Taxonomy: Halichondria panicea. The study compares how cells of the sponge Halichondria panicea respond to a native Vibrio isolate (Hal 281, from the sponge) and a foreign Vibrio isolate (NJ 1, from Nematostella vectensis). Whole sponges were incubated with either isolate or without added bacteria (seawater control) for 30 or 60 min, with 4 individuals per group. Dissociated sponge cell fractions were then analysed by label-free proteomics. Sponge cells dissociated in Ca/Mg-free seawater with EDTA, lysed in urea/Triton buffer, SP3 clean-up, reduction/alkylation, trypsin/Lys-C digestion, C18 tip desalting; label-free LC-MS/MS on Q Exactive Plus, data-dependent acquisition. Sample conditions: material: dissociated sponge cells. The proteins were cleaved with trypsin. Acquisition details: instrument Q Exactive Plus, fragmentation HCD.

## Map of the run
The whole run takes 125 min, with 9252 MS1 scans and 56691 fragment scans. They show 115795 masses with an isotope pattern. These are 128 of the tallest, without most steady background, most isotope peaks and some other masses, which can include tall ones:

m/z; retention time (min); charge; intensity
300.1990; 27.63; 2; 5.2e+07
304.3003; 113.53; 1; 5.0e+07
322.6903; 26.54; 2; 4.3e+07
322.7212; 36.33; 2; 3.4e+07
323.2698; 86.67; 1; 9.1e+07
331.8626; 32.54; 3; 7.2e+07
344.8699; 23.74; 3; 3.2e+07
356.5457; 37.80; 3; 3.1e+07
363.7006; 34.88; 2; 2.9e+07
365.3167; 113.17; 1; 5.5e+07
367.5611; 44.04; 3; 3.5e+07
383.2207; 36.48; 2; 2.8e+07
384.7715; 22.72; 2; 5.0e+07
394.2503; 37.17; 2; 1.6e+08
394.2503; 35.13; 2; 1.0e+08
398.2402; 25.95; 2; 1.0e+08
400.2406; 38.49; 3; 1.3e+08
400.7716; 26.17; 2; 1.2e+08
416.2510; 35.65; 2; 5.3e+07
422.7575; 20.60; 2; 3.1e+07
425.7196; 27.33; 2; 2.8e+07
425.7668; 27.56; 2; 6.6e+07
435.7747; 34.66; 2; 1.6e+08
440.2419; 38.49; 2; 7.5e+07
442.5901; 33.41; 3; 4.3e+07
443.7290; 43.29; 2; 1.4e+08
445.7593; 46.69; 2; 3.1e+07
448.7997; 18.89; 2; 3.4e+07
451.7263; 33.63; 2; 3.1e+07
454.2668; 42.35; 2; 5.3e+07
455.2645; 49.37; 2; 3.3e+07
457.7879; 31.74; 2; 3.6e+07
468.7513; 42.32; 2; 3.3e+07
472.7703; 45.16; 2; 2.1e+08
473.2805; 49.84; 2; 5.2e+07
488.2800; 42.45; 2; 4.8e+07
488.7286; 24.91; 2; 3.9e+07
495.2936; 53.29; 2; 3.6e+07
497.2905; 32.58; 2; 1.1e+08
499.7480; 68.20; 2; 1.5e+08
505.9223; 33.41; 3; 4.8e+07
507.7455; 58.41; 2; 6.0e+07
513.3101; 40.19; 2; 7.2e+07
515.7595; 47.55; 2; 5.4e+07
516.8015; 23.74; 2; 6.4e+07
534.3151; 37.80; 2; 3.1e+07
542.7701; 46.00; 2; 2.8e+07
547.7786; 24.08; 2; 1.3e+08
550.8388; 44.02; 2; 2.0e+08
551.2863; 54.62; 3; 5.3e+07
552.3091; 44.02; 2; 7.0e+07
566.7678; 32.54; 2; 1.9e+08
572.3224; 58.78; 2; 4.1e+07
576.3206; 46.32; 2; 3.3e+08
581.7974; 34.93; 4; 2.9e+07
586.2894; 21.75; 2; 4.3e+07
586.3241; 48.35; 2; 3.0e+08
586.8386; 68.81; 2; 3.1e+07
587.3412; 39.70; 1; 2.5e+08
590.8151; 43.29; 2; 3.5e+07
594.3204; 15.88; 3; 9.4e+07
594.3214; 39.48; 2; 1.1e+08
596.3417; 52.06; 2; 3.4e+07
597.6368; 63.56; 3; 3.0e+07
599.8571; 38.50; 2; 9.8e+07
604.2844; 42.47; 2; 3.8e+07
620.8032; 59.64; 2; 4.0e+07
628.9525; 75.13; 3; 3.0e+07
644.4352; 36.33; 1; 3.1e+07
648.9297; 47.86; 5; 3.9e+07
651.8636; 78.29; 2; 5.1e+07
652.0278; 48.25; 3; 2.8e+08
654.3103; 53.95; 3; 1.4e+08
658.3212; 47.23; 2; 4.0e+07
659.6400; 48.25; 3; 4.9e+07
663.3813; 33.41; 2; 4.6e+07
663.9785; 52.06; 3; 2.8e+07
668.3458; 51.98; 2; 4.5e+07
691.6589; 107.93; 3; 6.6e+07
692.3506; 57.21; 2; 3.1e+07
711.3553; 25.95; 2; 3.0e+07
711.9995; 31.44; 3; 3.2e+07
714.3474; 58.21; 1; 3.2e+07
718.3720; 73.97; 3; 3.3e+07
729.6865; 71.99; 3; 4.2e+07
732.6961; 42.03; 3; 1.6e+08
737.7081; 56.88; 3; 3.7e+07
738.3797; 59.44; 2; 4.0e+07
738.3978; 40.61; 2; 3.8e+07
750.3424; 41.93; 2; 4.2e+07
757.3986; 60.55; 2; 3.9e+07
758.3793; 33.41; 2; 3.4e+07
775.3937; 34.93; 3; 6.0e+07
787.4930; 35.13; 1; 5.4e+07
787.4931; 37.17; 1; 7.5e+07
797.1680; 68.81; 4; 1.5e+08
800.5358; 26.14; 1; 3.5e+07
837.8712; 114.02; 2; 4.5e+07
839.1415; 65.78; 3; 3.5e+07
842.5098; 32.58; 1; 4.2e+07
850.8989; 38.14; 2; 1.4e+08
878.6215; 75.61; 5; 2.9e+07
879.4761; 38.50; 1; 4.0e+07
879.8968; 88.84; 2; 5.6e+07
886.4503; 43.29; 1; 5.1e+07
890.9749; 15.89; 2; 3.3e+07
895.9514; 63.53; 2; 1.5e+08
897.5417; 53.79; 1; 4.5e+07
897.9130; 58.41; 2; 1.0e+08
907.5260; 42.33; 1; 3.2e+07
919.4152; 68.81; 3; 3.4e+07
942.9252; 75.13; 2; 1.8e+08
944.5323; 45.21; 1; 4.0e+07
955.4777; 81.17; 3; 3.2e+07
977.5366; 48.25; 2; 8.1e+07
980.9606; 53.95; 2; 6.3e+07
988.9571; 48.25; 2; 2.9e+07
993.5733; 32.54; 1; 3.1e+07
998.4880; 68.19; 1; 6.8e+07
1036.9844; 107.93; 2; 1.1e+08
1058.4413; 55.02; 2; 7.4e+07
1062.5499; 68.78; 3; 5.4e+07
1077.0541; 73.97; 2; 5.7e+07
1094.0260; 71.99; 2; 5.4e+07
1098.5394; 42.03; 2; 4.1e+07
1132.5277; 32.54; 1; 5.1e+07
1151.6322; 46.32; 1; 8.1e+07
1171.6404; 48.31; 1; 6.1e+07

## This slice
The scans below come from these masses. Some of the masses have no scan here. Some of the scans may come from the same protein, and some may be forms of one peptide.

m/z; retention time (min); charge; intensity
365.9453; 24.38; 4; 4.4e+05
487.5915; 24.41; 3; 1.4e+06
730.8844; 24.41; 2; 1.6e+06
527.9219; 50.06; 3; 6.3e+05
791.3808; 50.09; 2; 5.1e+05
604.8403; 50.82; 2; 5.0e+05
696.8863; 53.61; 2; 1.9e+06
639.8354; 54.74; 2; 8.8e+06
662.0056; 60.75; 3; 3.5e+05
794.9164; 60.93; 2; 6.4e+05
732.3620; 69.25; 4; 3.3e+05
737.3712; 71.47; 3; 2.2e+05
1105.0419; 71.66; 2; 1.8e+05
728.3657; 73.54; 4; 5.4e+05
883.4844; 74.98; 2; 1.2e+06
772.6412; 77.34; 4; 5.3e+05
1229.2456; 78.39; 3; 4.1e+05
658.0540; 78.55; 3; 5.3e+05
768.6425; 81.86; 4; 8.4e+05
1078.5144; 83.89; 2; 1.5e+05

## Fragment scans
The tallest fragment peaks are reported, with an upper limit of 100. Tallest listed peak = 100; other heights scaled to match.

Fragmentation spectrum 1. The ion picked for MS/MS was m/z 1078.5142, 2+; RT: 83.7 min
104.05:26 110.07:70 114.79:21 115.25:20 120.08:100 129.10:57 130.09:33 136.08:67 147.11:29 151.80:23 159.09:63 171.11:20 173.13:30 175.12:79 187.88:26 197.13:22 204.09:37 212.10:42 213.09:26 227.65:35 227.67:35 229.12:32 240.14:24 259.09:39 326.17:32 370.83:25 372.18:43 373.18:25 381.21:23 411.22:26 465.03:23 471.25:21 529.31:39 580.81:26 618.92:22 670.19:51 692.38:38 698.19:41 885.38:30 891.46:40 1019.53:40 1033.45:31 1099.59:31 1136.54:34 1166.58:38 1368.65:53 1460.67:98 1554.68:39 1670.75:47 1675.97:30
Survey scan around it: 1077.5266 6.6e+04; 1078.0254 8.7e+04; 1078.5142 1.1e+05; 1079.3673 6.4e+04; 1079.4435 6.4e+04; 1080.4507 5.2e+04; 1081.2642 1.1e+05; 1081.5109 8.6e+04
Peptide candidates:
1. EELLDWSDFQAQYGPSLR via the M+2 peak - 0.99
Protein: 26S proteasome non-ATPase regulatory subunit 12 (A0A3S8NV33, Halichondria panicea)
Annotation: imm. F = 120.08, imm. Y = 136.08, imm. W = 159.09, y1 = 175.12, b2 = 259.09, b3 = 372.18, int. ELLD = 471.25, y5 = 529.31, y6 = 692.38, y8 = 891.46, y9 = 1019.53, y10 = 1166.58, y12 = 1368.65

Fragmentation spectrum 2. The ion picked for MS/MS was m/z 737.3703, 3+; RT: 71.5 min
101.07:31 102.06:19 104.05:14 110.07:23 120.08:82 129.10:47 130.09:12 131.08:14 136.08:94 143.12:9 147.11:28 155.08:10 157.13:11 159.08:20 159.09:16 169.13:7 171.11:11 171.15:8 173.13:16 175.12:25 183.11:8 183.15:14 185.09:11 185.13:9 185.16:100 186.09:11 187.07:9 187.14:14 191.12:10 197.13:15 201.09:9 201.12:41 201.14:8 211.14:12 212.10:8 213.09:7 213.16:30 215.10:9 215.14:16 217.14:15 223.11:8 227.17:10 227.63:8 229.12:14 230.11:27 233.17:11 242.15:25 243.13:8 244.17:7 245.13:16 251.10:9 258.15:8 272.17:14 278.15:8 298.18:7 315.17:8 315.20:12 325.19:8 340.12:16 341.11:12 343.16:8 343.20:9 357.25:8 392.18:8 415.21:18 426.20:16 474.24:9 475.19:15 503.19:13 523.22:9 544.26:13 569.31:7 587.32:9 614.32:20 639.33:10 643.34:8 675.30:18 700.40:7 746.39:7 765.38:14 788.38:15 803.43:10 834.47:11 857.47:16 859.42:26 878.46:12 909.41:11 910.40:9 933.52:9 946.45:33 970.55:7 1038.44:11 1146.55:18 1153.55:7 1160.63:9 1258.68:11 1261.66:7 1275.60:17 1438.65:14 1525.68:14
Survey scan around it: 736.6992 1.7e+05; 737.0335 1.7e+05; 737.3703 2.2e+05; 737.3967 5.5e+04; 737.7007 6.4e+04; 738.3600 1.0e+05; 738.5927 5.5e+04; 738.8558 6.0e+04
Peptide candidates:
1. VIQGDGISYESLSAIMEHMK via the M+2 peak - 0.98
Protein: Nicotinamide phosphoribosyltransferase (A0A6C0SLC5, Halichondria panicea)
Annotation: imm. Q = 101.07, imm. E = 102.06, imm. M = 104.05, imm. H = 110.07, y1-H2O = 129.10, y1-NH3 = 130.09, imm. Y = 136.08, y1 = 147.11, a2 = 185.16, b2 = 213.16, int. GIS = 258.15, y2 = 278.15, int. GDGI = 343.16, y3 = 415.21, y4 = 544.26, y5 = 675.30, y6 = 788.38, y7 = 859.42, y8 = 946.45, y10 = 1146.55, y11 = 1275.60, y12 = 1438.65, y13 = 1525.68

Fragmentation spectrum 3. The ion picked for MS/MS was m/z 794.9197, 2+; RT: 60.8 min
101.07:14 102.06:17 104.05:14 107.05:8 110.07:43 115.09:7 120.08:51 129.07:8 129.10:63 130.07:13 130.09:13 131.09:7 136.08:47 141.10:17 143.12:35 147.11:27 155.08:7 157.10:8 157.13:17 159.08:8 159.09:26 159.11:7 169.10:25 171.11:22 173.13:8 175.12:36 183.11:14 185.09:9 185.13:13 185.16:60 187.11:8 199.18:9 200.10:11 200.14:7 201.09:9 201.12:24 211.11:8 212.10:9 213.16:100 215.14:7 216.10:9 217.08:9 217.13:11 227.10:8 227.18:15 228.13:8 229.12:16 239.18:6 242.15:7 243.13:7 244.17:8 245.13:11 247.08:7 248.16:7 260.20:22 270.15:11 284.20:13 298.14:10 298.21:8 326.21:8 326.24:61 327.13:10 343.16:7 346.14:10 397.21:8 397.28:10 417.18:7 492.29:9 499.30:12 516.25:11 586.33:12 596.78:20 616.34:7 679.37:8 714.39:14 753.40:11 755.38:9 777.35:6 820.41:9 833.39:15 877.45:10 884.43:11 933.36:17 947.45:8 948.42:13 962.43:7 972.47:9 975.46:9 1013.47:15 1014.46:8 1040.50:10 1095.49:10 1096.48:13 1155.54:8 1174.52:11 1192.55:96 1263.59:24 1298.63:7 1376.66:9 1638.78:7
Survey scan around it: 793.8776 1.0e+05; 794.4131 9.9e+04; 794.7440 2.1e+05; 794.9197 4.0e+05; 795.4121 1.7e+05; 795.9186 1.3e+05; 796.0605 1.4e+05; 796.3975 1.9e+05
Peptide candidates:
1. VLLAPFDNEQSDLK - 0.99
Protein: 26S proteasome non-ATPase regulatory subunit 12 (A0A3S8NV33, Halichondria panicea)
Annotation: imm. Q = 101.07, imm. E = 102.06, imm. F = 120.08, y1-H2O = 129.10, y1-NH3 = 130.09, y1 = 147.11, a2 = 185.16, b2 = 213.16, y2 = 260.20, int. LLA = 298.21, b3 = 326.24, b4 = 397.28, y10++ = 596.78, y7 = 833.39, y8 = 948.42, y9 = 1095.49, y10 = 1192.55, y11 = 1263.59, y12 = 1376.66

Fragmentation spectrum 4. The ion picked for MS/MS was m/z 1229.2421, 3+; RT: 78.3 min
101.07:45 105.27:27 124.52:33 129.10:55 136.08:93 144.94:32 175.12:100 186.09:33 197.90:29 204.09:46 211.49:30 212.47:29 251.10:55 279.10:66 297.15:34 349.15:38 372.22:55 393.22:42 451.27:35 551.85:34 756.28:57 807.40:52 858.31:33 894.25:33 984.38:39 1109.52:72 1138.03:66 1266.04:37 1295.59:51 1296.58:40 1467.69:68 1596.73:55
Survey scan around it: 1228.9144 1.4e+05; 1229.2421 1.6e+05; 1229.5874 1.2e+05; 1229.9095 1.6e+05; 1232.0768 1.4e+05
Peptide candidates:
1. DYYGQEEVAGVSIPAAEHSTITAWTQSGEVDAFR via the M+1 peak - 0.60
Protein: Nicotinamide phosphoribosyltransferase (A0A6C0SLC5, Halichondria panicea), if the peptide is right
Annotation: imm. Q = 101.07, imm. Y = 136.08, y1 = 175.12, int. GQ = 186.09, a2 = 251.10, b2 = 279.10, y3 = 393.22, b6 = 756.28, b8 = 984.38, y10 = 1109.52, y11 = 1295.59, y13 = 1467.69

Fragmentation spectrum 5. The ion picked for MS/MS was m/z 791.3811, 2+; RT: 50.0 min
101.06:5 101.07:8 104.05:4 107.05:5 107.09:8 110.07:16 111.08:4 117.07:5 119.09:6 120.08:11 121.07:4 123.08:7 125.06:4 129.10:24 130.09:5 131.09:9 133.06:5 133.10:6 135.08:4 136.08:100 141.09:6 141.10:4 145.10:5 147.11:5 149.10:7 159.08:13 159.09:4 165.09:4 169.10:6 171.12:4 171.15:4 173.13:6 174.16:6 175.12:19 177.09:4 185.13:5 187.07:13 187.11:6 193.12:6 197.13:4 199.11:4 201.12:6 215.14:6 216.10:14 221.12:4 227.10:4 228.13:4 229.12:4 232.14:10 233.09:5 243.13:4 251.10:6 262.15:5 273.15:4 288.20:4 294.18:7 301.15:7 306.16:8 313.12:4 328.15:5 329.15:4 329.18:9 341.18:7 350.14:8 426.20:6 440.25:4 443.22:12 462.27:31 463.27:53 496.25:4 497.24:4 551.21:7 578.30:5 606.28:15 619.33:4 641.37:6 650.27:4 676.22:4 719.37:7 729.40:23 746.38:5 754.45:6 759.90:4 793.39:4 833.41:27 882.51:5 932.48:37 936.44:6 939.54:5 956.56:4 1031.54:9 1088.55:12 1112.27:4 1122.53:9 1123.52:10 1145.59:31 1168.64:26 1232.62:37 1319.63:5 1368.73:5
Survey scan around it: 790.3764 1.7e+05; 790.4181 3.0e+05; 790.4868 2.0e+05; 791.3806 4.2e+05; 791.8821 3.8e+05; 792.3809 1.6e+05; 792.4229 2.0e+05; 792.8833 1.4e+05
Peptide candidates:
1. DAYSGGVVNLYHMR - 0.99
Protein: Proteasome subunit beta (A0A3Q8QF19, Halichondria panicea)
Annotation: imm. M = 104.05, imm. H = 110.07, imm. Y = 136.08, a2 = 159.08, y1 = 175.12, b2 = 187.07, int. NL = 228.13, int. YS-H2O = 233.09, int. YS = 251.10, int. SGGV = 301.15, y2 = 306.16, b3 = 350.14, y3 = 443.22, b6 = 551.21, y4 = 606.28, b7 = 650.27, y5 = 719.37, y6 = 833.41, y7 = 932.48, y8 = 1031.54, y9 = 1088.55, y10 = 1145.59, y11 = 1232.62

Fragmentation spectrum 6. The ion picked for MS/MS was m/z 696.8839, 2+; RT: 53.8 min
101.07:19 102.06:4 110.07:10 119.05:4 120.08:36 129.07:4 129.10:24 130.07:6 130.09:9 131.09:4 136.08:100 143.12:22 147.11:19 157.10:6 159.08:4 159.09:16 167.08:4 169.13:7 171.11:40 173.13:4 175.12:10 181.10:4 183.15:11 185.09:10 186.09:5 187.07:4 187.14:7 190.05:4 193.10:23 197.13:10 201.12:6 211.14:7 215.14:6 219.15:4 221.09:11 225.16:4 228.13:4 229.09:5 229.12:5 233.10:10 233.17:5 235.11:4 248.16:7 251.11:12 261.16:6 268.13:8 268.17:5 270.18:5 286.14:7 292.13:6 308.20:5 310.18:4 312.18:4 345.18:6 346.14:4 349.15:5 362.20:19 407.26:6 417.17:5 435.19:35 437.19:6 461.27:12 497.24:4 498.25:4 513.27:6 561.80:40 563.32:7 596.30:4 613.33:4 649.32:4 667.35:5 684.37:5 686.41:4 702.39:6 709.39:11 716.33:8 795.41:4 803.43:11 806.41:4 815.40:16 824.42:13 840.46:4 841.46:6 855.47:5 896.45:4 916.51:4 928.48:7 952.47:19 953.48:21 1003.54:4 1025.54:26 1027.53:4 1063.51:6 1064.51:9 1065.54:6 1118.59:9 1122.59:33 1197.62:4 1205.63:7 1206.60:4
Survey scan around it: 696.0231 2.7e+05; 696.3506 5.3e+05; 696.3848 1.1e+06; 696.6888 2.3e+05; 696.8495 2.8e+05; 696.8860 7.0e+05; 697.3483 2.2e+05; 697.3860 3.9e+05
Peptide candidates:
1. AVVPPIVM[Oxidation]SATYK via the M+1 peak - 0.99
Protein: cystathionine gamma-lyase (CTH, A0A6C0SNG5, Halichondria panicea)
Annotation: y1-H2O = 129.10, y1-NH3 = 130.09, imm. Y = 136.08, a2 = 143.12, y1 = 147.11, b2 = 171.11, b3 = 270.18, int. PPI = 308.20, y2 = 310.18, int. VPPI = 407.26, y9++ = 513.27, y10++ = 561.80, y6 = 716.33, y7 = 815.40, y8 = 928.48, y9 = 1025.54, y10 = 1122.59

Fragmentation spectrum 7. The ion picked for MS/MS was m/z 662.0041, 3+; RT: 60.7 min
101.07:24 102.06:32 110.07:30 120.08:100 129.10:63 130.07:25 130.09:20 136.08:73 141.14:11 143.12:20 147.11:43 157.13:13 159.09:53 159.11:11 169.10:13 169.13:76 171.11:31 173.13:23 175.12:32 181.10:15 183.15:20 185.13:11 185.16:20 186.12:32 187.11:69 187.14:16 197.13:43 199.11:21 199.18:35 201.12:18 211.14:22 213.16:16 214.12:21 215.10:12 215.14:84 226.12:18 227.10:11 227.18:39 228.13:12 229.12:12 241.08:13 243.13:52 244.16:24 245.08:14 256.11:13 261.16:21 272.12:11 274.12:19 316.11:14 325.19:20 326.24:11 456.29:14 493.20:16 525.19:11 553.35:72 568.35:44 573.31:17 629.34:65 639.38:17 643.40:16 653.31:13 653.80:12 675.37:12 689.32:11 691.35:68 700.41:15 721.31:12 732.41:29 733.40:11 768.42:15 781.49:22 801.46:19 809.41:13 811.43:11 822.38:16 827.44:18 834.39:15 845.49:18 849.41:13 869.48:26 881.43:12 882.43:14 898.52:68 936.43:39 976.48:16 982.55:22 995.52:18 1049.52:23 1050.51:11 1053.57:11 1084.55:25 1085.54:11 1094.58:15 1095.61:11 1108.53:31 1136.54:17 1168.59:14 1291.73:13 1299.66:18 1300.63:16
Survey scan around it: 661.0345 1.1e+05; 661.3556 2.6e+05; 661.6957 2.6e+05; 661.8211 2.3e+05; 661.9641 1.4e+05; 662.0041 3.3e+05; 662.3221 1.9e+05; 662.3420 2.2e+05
Peptide candidates:
1. IEEAAAVMDAHLGPGLFNK via the M+1 peak - 0.99
Protein: Nicotinamide phosphoribosyltransferase (A0A6C0SLC5, Halichondria panicea)
Annotation: imm. E = 102.06, imm. H = 110.07, imm. F = 120.08, y1-H2O = 129.10, y1-NH3 = 130.09, y1 = 147.11, int. AAA = 214.12, a2 = 215.14, b2 = 243.13, y2 = 261.16, int. EAA = 272.12, int. LGPG = 325.19, y6 = 675.37, y13-NH3++ = 691.35, y7 = 732.41, y8 = 845.49, y9 = 982.55, y10 = 1053.57, y11 = 1168.59, y12 = 1299.66

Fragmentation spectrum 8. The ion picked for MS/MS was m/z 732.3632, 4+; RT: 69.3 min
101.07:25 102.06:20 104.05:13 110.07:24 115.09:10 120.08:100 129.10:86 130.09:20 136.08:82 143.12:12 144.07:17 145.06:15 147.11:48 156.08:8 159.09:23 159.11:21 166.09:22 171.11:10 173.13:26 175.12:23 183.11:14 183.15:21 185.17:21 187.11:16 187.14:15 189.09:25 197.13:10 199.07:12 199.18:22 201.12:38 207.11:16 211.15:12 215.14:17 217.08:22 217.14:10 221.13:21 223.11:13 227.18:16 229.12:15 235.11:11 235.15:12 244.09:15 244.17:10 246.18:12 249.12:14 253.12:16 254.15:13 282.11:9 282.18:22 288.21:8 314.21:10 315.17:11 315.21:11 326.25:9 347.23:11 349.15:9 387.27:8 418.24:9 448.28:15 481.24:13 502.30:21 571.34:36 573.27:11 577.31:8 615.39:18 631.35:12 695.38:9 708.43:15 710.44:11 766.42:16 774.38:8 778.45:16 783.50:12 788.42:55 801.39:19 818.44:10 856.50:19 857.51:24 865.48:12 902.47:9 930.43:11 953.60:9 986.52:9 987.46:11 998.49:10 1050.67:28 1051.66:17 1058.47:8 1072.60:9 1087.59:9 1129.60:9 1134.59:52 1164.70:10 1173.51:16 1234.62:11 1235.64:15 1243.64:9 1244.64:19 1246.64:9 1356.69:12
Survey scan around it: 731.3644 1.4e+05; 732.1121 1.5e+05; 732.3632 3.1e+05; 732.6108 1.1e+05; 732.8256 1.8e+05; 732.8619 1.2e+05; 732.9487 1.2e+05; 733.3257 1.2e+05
Peptide candidates:
1. SVDRDVEEGADM[Oxidation]LMVKPGMAYLDIVR via the M+1 peak - 0.45
2. SVDRDVEEGADMLM[Oxidation]VKPGMAYLDIVR via the M+1 peak - 0.45
Protein: Delta-aminolevulinic acid dehydratase (A0A6C0SMS0, Halichondria panicea)
Annotation, taking the likeliest candidate: imm. E = 102.06, imm. M = 104.05, imm. Y = 136.08, a2 = 159.11, y1 = 175.12, b2 = 187.11, y3 = 387.27, y4 = 502.30, b5 = 573.27, y5 = 615.39, y6 = 778.45, b7 = 801.39, b8 = 930.43, b10 = 1058.47, y10 = 1134.59, b11 = 1173.51

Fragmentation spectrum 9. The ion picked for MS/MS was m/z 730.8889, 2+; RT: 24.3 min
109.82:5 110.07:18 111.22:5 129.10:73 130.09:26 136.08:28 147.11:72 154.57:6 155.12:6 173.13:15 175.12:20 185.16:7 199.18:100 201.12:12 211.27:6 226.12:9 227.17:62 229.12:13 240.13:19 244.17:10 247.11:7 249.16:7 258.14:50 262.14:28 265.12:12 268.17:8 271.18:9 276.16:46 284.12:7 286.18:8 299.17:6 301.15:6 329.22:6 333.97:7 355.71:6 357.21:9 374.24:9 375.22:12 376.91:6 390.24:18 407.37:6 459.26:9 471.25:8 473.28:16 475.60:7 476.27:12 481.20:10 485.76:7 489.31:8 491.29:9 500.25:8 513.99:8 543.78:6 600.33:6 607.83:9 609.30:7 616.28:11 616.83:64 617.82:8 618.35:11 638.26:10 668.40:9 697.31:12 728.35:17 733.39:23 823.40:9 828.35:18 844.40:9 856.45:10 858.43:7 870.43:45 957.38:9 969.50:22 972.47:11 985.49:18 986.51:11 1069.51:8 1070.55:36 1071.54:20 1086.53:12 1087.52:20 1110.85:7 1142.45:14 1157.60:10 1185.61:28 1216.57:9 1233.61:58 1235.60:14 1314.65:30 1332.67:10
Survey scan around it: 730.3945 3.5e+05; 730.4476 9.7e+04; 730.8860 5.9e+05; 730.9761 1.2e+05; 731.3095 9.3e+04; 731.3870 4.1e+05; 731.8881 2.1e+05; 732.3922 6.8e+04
Peptide candidates:
1. IIYTVHDEVKDK via the M+1 peak - 0.90
Protein: Proteasome subunit alpha 7 (A0A3Q8QF27, Halichondria panicea)
Annotation: imm. H = 110.07, y1-H2O = 129.10, y1-NH3 = 130.09, imm. Y = 136.08, y1 = 147.11, a2 = 199.18, b2 = 227.17, y2 = 262.14, int. EVK = 357.21, b3 = 390.24, b4-H2O = 473.28, int. VHDE = 481.20, y4 = 489.31, b4 = 491.29, y5-H2O = 600.33, y5 = 618.35, y6 = 733.39, y7 = 870.43, y8 = 969.50, b9 = 1070.55, y10-NH3 = 1216.57, y10 = 1233.61

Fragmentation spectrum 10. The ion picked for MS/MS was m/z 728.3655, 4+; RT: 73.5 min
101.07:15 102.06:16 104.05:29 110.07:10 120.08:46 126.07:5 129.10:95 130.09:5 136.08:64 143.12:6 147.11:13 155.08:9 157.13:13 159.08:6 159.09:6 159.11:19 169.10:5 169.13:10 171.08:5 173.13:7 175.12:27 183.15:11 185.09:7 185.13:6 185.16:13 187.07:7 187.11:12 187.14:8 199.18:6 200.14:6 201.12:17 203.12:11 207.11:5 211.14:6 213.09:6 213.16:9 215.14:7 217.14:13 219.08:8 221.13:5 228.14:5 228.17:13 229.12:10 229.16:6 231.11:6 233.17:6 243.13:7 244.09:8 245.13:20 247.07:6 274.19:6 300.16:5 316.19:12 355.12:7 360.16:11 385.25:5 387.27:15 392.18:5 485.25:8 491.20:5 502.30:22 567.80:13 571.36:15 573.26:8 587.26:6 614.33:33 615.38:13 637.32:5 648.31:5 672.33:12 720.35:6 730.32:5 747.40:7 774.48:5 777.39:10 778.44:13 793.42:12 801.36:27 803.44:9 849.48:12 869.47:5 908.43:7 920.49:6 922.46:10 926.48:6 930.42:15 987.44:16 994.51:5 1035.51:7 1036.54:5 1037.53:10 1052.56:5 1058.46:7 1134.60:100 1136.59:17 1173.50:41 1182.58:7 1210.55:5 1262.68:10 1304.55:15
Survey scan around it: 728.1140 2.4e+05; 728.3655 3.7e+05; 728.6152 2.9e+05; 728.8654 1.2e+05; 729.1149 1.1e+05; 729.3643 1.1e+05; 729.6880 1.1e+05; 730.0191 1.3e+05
Peptide candidates:
1. SVDRDVEEGADMLMVKPGMAYLDIVR via the M+1 peak - 0.99
Protein: Delta-aminolevulinic acid dehydratase (A0A6C0SMS0, Halichondria panicea)
Annotation: imm. E = 102.06, imm. M = 104.05, imm. Y = 136.08, int. PG = 155.08, int. EG-CO = 159.08, a2 = 159.11, b2-H2O = 169.10, y1 = 175.12, int. IV-CO = 185.16, int. EG = 187.07, b2 = 187.11, int. VE-CO = 201.12, int. MV-CO = 203.12, int. IV = 213.16, int. ML-CO = 217.14, int. DM-CO = 219.08, int. VK = 228.17, int. VE = 229.12, int. MV = 231.11, int. GAD = 244.09, int. ML = 245.13, int. DM = 247.07, y2 = 274.19, int. DML = 360.16, y3 = 387.27, b7-H2O++ = 392.18, int. DMLM = 491.20, y4 = 502.30, y10++ = 567.80, b5 = 573.26, b11++ = 587.26, y5 = 615.38, b6 = 672.33, y6 = 778.44, b7 = 801.36, y14++ = 803.44, y7 = 849.48, y16++ = 926.48, b8 = 930.42, b9 = 987.44, y9 = 1037.53, b10 = 1058.46, y10 = 1134.60, b11 = 1173.50, y11 = 1262.68, b12 = 1304.55

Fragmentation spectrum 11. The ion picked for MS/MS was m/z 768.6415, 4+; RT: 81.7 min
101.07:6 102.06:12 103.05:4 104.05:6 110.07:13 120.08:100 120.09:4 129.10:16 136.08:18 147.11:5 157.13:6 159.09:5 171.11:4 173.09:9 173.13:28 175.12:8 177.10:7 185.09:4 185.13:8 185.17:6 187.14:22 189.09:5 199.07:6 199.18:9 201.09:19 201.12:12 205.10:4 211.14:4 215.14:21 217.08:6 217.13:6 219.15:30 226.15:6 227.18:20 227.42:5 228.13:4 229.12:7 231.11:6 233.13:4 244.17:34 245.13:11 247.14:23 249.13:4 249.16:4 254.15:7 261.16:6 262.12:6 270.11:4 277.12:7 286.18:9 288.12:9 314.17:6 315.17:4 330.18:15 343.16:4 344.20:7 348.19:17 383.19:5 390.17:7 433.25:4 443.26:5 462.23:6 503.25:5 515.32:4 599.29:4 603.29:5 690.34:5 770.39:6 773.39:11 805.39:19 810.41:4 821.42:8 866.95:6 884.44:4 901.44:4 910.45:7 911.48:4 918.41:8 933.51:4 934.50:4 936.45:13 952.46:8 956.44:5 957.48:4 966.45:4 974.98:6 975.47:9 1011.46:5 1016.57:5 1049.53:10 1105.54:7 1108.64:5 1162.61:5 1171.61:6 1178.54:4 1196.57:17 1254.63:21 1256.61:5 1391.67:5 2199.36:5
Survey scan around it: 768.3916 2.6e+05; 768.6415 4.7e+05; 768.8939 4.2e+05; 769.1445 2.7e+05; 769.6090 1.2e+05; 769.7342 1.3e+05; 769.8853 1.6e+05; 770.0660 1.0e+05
Peptide candidates:
1. VFTLAESLGGFESLVEHPWSMTHASIPK via the M+1 peak - 0.90
Protein: cystathionine gamma-lyase (CTH, A0A6C0SNG5, Halichondria panicea)
Annotation: imm. E = 102.06, imm. M = 104.05, imm. H = 110.07, imm. F = 120.08, y1-H2O = 129.10, y1 = 147.11, imm. W = 159.09, a2 = 219.15, y2-H2O = 226.15, int. LGG = 228.13, y2 = 244.17, b2 = 247.14, y5-H2O++ = 249.16, int. GGF = 262.12, int. AES-H2O = 270.11, int. TLA = 286.18, int. AES = 288.12, int. LAE = 314.17, int. SLGG = 315.17, b3-H2O = 330.18, b3 = 348.19, int. FTLA = 433.25, b4-H2O = 443.26, y5 = 515.32, y14++ = 810.41, y15++ = 866.95, y16++ = 910.45, b18++ = 957.48, y17++ = 974.98, y20++ = 1105.54, y11 = 1254.63

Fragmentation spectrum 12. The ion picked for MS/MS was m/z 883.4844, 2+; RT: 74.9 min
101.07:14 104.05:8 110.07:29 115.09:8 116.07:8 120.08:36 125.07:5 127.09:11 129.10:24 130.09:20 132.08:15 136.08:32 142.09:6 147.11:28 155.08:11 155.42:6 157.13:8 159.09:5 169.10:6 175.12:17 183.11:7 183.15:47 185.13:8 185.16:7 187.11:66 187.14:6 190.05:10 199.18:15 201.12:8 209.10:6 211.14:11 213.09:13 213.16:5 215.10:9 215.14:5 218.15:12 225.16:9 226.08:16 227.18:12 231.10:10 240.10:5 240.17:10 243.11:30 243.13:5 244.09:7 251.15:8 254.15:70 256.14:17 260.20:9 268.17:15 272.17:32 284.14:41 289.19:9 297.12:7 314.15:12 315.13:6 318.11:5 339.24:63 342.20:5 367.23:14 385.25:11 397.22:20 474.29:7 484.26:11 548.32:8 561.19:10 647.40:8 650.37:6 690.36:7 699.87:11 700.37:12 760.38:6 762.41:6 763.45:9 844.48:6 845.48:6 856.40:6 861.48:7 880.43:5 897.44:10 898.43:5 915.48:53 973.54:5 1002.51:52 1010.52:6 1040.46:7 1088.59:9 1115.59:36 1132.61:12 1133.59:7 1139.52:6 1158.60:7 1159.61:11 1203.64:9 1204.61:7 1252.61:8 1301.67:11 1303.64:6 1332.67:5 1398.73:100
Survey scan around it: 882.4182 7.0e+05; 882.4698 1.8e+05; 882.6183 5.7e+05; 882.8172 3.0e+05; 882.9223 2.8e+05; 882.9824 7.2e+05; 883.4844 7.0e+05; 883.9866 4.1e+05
Peptide candidates:
1. VGPLPWLSPQTDDVIK via the M+1 peak - 0.99
Protein: Ferrochelatase (A0A6C0SNW7, Halichondria panicea)
Annotation: imm. Q = 101.07, a2 = 129.10, y1-NH3 = 130.09, y1 = 147.11, imm. W = 159.09, b3 = 254.15, y2 = 260.20, int. GPL = 268.17, a4 = 339.24, b4 = 367.23, int. LPW = 397.22, y4 = 474.29, int. PWLS = 484.26, b6 = 650.37, y6 = 690.36, y12++ = 699.87, y12++ 13C = 700.37, b7 = 763.45, y8 = 915.48, y9 = 1002.51, y10 = 1115.59, b11-NH3 = 1159.61, y11 = 1301.67, y12 = 1398.73

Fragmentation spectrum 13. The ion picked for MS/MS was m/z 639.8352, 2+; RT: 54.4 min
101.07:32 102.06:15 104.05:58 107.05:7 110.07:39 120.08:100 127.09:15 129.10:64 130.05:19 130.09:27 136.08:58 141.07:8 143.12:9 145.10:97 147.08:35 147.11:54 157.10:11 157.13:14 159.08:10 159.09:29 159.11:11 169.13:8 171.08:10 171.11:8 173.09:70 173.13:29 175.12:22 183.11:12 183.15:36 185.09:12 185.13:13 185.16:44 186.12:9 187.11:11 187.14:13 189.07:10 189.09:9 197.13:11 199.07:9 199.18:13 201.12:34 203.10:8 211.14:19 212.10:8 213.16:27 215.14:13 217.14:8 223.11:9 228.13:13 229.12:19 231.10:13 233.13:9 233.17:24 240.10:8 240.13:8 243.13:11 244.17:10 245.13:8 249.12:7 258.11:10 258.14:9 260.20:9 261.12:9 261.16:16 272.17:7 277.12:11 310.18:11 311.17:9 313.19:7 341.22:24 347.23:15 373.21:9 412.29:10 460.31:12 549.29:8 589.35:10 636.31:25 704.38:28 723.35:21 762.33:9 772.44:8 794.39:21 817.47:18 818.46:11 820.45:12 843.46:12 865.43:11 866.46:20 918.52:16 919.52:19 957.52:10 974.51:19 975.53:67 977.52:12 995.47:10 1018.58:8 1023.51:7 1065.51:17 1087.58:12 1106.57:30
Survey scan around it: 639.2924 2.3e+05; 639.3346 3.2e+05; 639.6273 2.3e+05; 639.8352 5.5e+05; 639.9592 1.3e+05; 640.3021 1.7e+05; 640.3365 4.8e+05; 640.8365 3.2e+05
Peptide candidates:
1. VLANMIYYYK via the M+1 peak - 0.50
Protein: Proteasome subunit beta (A0A3Q8QF19, Halichondria panicea), if the peptide is right
Annotation: imm. M = 104.05, y1-H2O = 129.10, y1-NH3 = 130.09, imm. Y = 136.08, y1 = 147.11, a2 = 185.16, b2 = 213.16, y2 = 310.18, y4 = 636.31, y8 = 1065.51

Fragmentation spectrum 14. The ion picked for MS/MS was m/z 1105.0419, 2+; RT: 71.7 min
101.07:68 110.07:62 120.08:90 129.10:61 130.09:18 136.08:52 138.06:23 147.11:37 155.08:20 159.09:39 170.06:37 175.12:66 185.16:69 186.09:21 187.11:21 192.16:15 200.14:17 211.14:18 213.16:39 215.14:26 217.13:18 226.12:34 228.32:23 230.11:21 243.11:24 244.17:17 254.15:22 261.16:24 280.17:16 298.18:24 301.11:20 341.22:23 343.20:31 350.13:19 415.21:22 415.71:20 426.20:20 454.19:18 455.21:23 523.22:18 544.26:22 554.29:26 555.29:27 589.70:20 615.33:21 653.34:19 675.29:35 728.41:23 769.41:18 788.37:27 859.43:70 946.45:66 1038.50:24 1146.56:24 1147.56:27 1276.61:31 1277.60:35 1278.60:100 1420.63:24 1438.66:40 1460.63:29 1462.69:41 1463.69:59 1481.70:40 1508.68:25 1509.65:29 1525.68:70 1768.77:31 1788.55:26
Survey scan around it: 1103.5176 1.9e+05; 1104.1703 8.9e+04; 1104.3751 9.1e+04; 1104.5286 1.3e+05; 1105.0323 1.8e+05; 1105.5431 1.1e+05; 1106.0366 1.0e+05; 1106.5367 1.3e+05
Peptide candidates:
1. VIQGDGISYESLSAIMEHMK via the M+1 peak - 0.99
Protein: Nicotinamide phosphoribosyltransferase (A0A6C0SLC5, Halichondria panicea)
Annotation: imm. Q = 101.07, imm. H = 110.07, y1-H2O = 129.10, y1-NH3 = 130.09, imm. Y = 136.08, y1 = 147.11, a2 = 185.16, b2 = 213.16, int. QGD = 301.11, b3 = 341.22, y3 = 415.21, y4 = 544.26, y5 = 675.29, y6 = 788.37, y7 = 859.43, y8 = 946.45, y10 = 1146.56, y10 13C = 1147.56, y12 = 1438.66, y13-NH3 = 1508.68, y13 = 1525.68

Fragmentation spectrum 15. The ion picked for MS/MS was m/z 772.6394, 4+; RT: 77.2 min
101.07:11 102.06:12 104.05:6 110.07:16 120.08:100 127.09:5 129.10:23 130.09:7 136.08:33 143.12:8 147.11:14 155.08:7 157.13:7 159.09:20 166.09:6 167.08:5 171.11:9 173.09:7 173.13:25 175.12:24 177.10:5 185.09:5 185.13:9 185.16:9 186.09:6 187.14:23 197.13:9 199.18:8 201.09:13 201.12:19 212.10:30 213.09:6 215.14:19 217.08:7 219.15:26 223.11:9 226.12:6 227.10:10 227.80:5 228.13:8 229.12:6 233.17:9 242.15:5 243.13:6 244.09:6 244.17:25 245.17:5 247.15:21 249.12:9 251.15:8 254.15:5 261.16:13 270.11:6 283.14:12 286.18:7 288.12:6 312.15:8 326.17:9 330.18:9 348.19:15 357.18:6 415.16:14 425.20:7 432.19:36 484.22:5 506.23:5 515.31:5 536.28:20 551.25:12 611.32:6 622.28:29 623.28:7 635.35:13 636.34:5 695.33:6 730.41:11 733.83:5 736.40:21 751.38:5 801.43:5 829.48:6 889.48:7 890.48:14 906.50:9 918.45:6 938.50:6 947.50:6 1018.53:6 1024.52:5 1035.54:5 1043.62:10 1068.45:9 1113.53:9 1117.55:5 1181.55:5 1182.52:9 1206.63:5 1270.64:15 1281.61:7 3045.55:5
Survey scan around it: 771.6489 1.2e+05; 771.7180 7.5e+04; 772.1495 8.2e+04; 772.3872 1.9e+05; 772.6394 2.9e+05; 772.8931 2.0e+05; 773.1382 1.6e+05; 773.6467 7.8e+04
Peptide candidates:
1. VFTLAESLGGFESLVEHPWSM[Oxidation]THASIPK via the M+1 peak - 0.85
Protein: cystathionine gamma-lyase (CTH, A0A6C0SNG5, Halichondria panicea)
Annotation: imm. E = 102.06, imm. M = 104.05, imm. H = 110.07, imm. F = 120.08, y1-H2O = 129.10, y1-NH3 = 130.09, y1 = 147.11, imm. W = 159.09, a2 = 219.15, int. LGG = 228.13, y2 = 244.17, b2 = 247.15, int. AES-H2O = 270.11, int. TLA = 286.18, int. AES = 288.12, b3-H2O = 330.18, b3 = 348.19, y5 = 515.31, y6-NH3 = 635.35, y12-H2O++ = 695.33, y7-NH3 = 736.40, y16++ = 918.45, y20++ = 1113.53, y11-CH4SO = 1206.63, y11 = 1270.64

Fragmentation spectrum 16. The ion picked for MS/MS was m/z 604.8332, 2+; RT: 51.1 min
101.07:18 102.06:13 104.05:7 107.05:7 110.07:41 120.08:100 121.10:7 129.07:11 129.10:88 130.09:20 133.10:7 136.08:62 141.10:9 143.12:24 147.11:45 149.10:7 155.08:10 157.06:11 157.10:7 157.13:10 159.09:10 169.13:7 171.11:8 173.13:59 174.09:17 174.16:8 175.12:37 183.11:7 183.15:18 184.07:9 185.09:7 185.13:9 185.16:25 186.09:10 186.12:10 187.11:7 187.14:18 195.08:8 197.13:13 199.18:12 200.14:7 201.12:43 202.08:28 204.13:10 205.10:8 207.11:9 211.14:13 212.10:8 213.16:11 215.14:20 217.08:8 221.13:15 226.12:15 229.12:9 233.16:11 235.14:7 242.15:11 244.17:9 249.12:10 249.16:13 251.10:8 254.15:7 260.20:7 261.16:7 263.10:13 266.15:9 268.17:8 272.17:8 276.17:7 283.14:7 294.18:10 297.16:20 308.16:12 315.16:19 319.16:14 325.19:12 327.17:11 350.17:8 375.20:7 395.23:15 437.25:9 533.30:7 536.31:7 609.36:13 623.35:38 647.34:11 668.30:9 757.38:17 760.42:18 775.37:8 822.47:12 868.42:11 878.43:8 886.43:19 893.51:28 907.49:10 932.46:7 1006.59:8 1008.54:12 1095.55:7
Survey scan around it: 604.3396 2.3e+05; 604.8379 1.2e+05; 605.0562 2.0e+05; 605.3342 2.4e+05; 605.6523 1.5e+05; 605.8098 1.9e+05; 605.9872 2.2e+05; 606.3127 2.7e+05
Peptide candidates:
1. LSTFINTIN[Deamidated]GK - 0.99
Protein: 26S proteasome non-ATPase regulatory subunit 4 (A0A3S8NV07, Halichondria panicea)
Annotation: imm. F = 120.08, y1-H2O = 129.10, y1-NH3 = 130.09, y1 = 147.11, a2 = 173.13, b2-H2O = 183.11, y2-H2O = 186.12, y2-NH3 = 187.11, b2 = 201.12, y2 = 204.13, y6-H2O++ = 315.16, y3 = 319.16, int. FIN = 375.20, y6 = 647.34, y7 = 760.42, y8 = 907.49, y9 = 1008.54

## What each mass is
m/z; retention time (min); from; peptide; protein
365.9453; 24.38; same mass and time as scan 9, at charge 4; IIYTVHDEVKDK via the M+1 peak; Proteasome subunit alpha 7 (A0A3Q8QF27)
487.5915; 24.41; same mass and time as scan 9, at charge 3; IIYTVHDEVKDK via the M+1 peak; Proteasome subunit alpha 7 (A0A3Q8QF27)
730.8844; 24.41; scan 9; IIYTVHDEVKDK via the M+1 peak; Proteasome subunit alpha 7 (A0A3Q8QF27)
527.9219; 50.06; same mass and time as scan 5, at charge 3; DAYSGGVVNLYHMR; Proteasome subunit beta (A0A3Q8QF19)
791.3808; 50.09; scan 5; DAYSGGVVNLYHMR; Proteasome subunit beta (A0A3Q8QF19)
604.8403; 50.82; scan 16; LSTFINTIN[Deamidated]GK; 26S proteasome non-ATPase regulatory subunit 4 (A0A3S8NV07)
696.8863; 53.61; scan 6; AVVPPIVM[Oxidation]SATYK via the M+1 peak; CTH
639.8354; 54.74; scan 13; VLANMIYYYK via the M+1 peak (uncertain); Proteasome subunit beta (A0A3Q8QF19), if the peptide is right
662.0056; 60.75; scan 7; IEEAAAVMDAHLGPGLFNK via the M+1 peak; Nicotinamide phosphoribosyltransferase (A0A6C0SLC5)
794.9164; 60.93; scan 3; VLLAPFDNEQSDLK; 26S proteasome non-ATPase regulatory subunit 12 (A0A3S8NV33)
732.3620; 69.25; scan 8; SVDRDVEEGADM[Oxidation]LMVKPGMAYLDIVR via the M+1 peak (site uncertain); Delta-aminolevulinic acid dehydratase (A0A6C0SMS0)
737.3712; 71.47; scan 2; VIQGDGISYESLSAIMEHMK via the M+2 peak; Nicotinamide phosphoribosyltransferase (A0A6C0SLC5)
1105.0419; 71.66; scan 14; VIQGDGISYESLSAIMEHMK via the M+1 peak; Nicotinamide phosphoribosyltransferase (A0A6C0SLC5)
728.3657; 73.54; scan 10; SVDRDVEEGADMLMVKPGMAYLDIVR via the M+1 peak; Delta-aminolevulinic acid dehydratase (A0A6C0SMS0)
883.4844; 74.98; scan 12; VGPLPWLSPQTDDVIK via the M+1 peak; Ferrochelatase (A0A6C0SNW7)
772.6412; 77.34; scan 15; VFTLAESLGGFESLVEHPWSM[Oxidation]THASIPK via the M+1 peak; CTH
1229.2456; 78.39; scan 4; DYYGQEEVAGVSIPAAEHSTITAWTQSGEVDAFR via the M+1 peak (uncertain); Nicotinamide phosphoribosyltransferase (A0A6C0SLC5), if the peptide is right
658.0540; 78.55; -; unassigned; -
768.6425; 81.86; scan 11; VFTLAESLGGFESLVEHPWSMTHASIPK via the M+1 peak; CTH
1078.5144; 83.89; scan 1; EELLDWSDFQAQYGPSLR via the M+2 peak; 26S proteasome non-ATPase regulatory subunit 12 (A0A3S8NV33)

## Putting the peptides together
- Scans 1 and 3: 2 peptides of 26S proteasome non-ATPase regulatory subunit 12 (A0A3S8NV33, Halichondria panicea). These scans cover residues 269-282 and 307-324 of its 453 residues.
- Scans 2, 7 and 14: 2 peptides of Nicotinamide phosphoribosyltransferase (A0A6C0SLC5, Halichondria panicea). These scans cover residues 64-82 and 335-354 of its 470 residues. Scan 4 may belong here too.
- Scans 6, 11 and 15: 2 peptides of cystathionine gamma-lyase (CTH, A0A6C0SNG5, Halichondria panicea). These scans cover residues 25-37 and 320-347 of its 384 residues.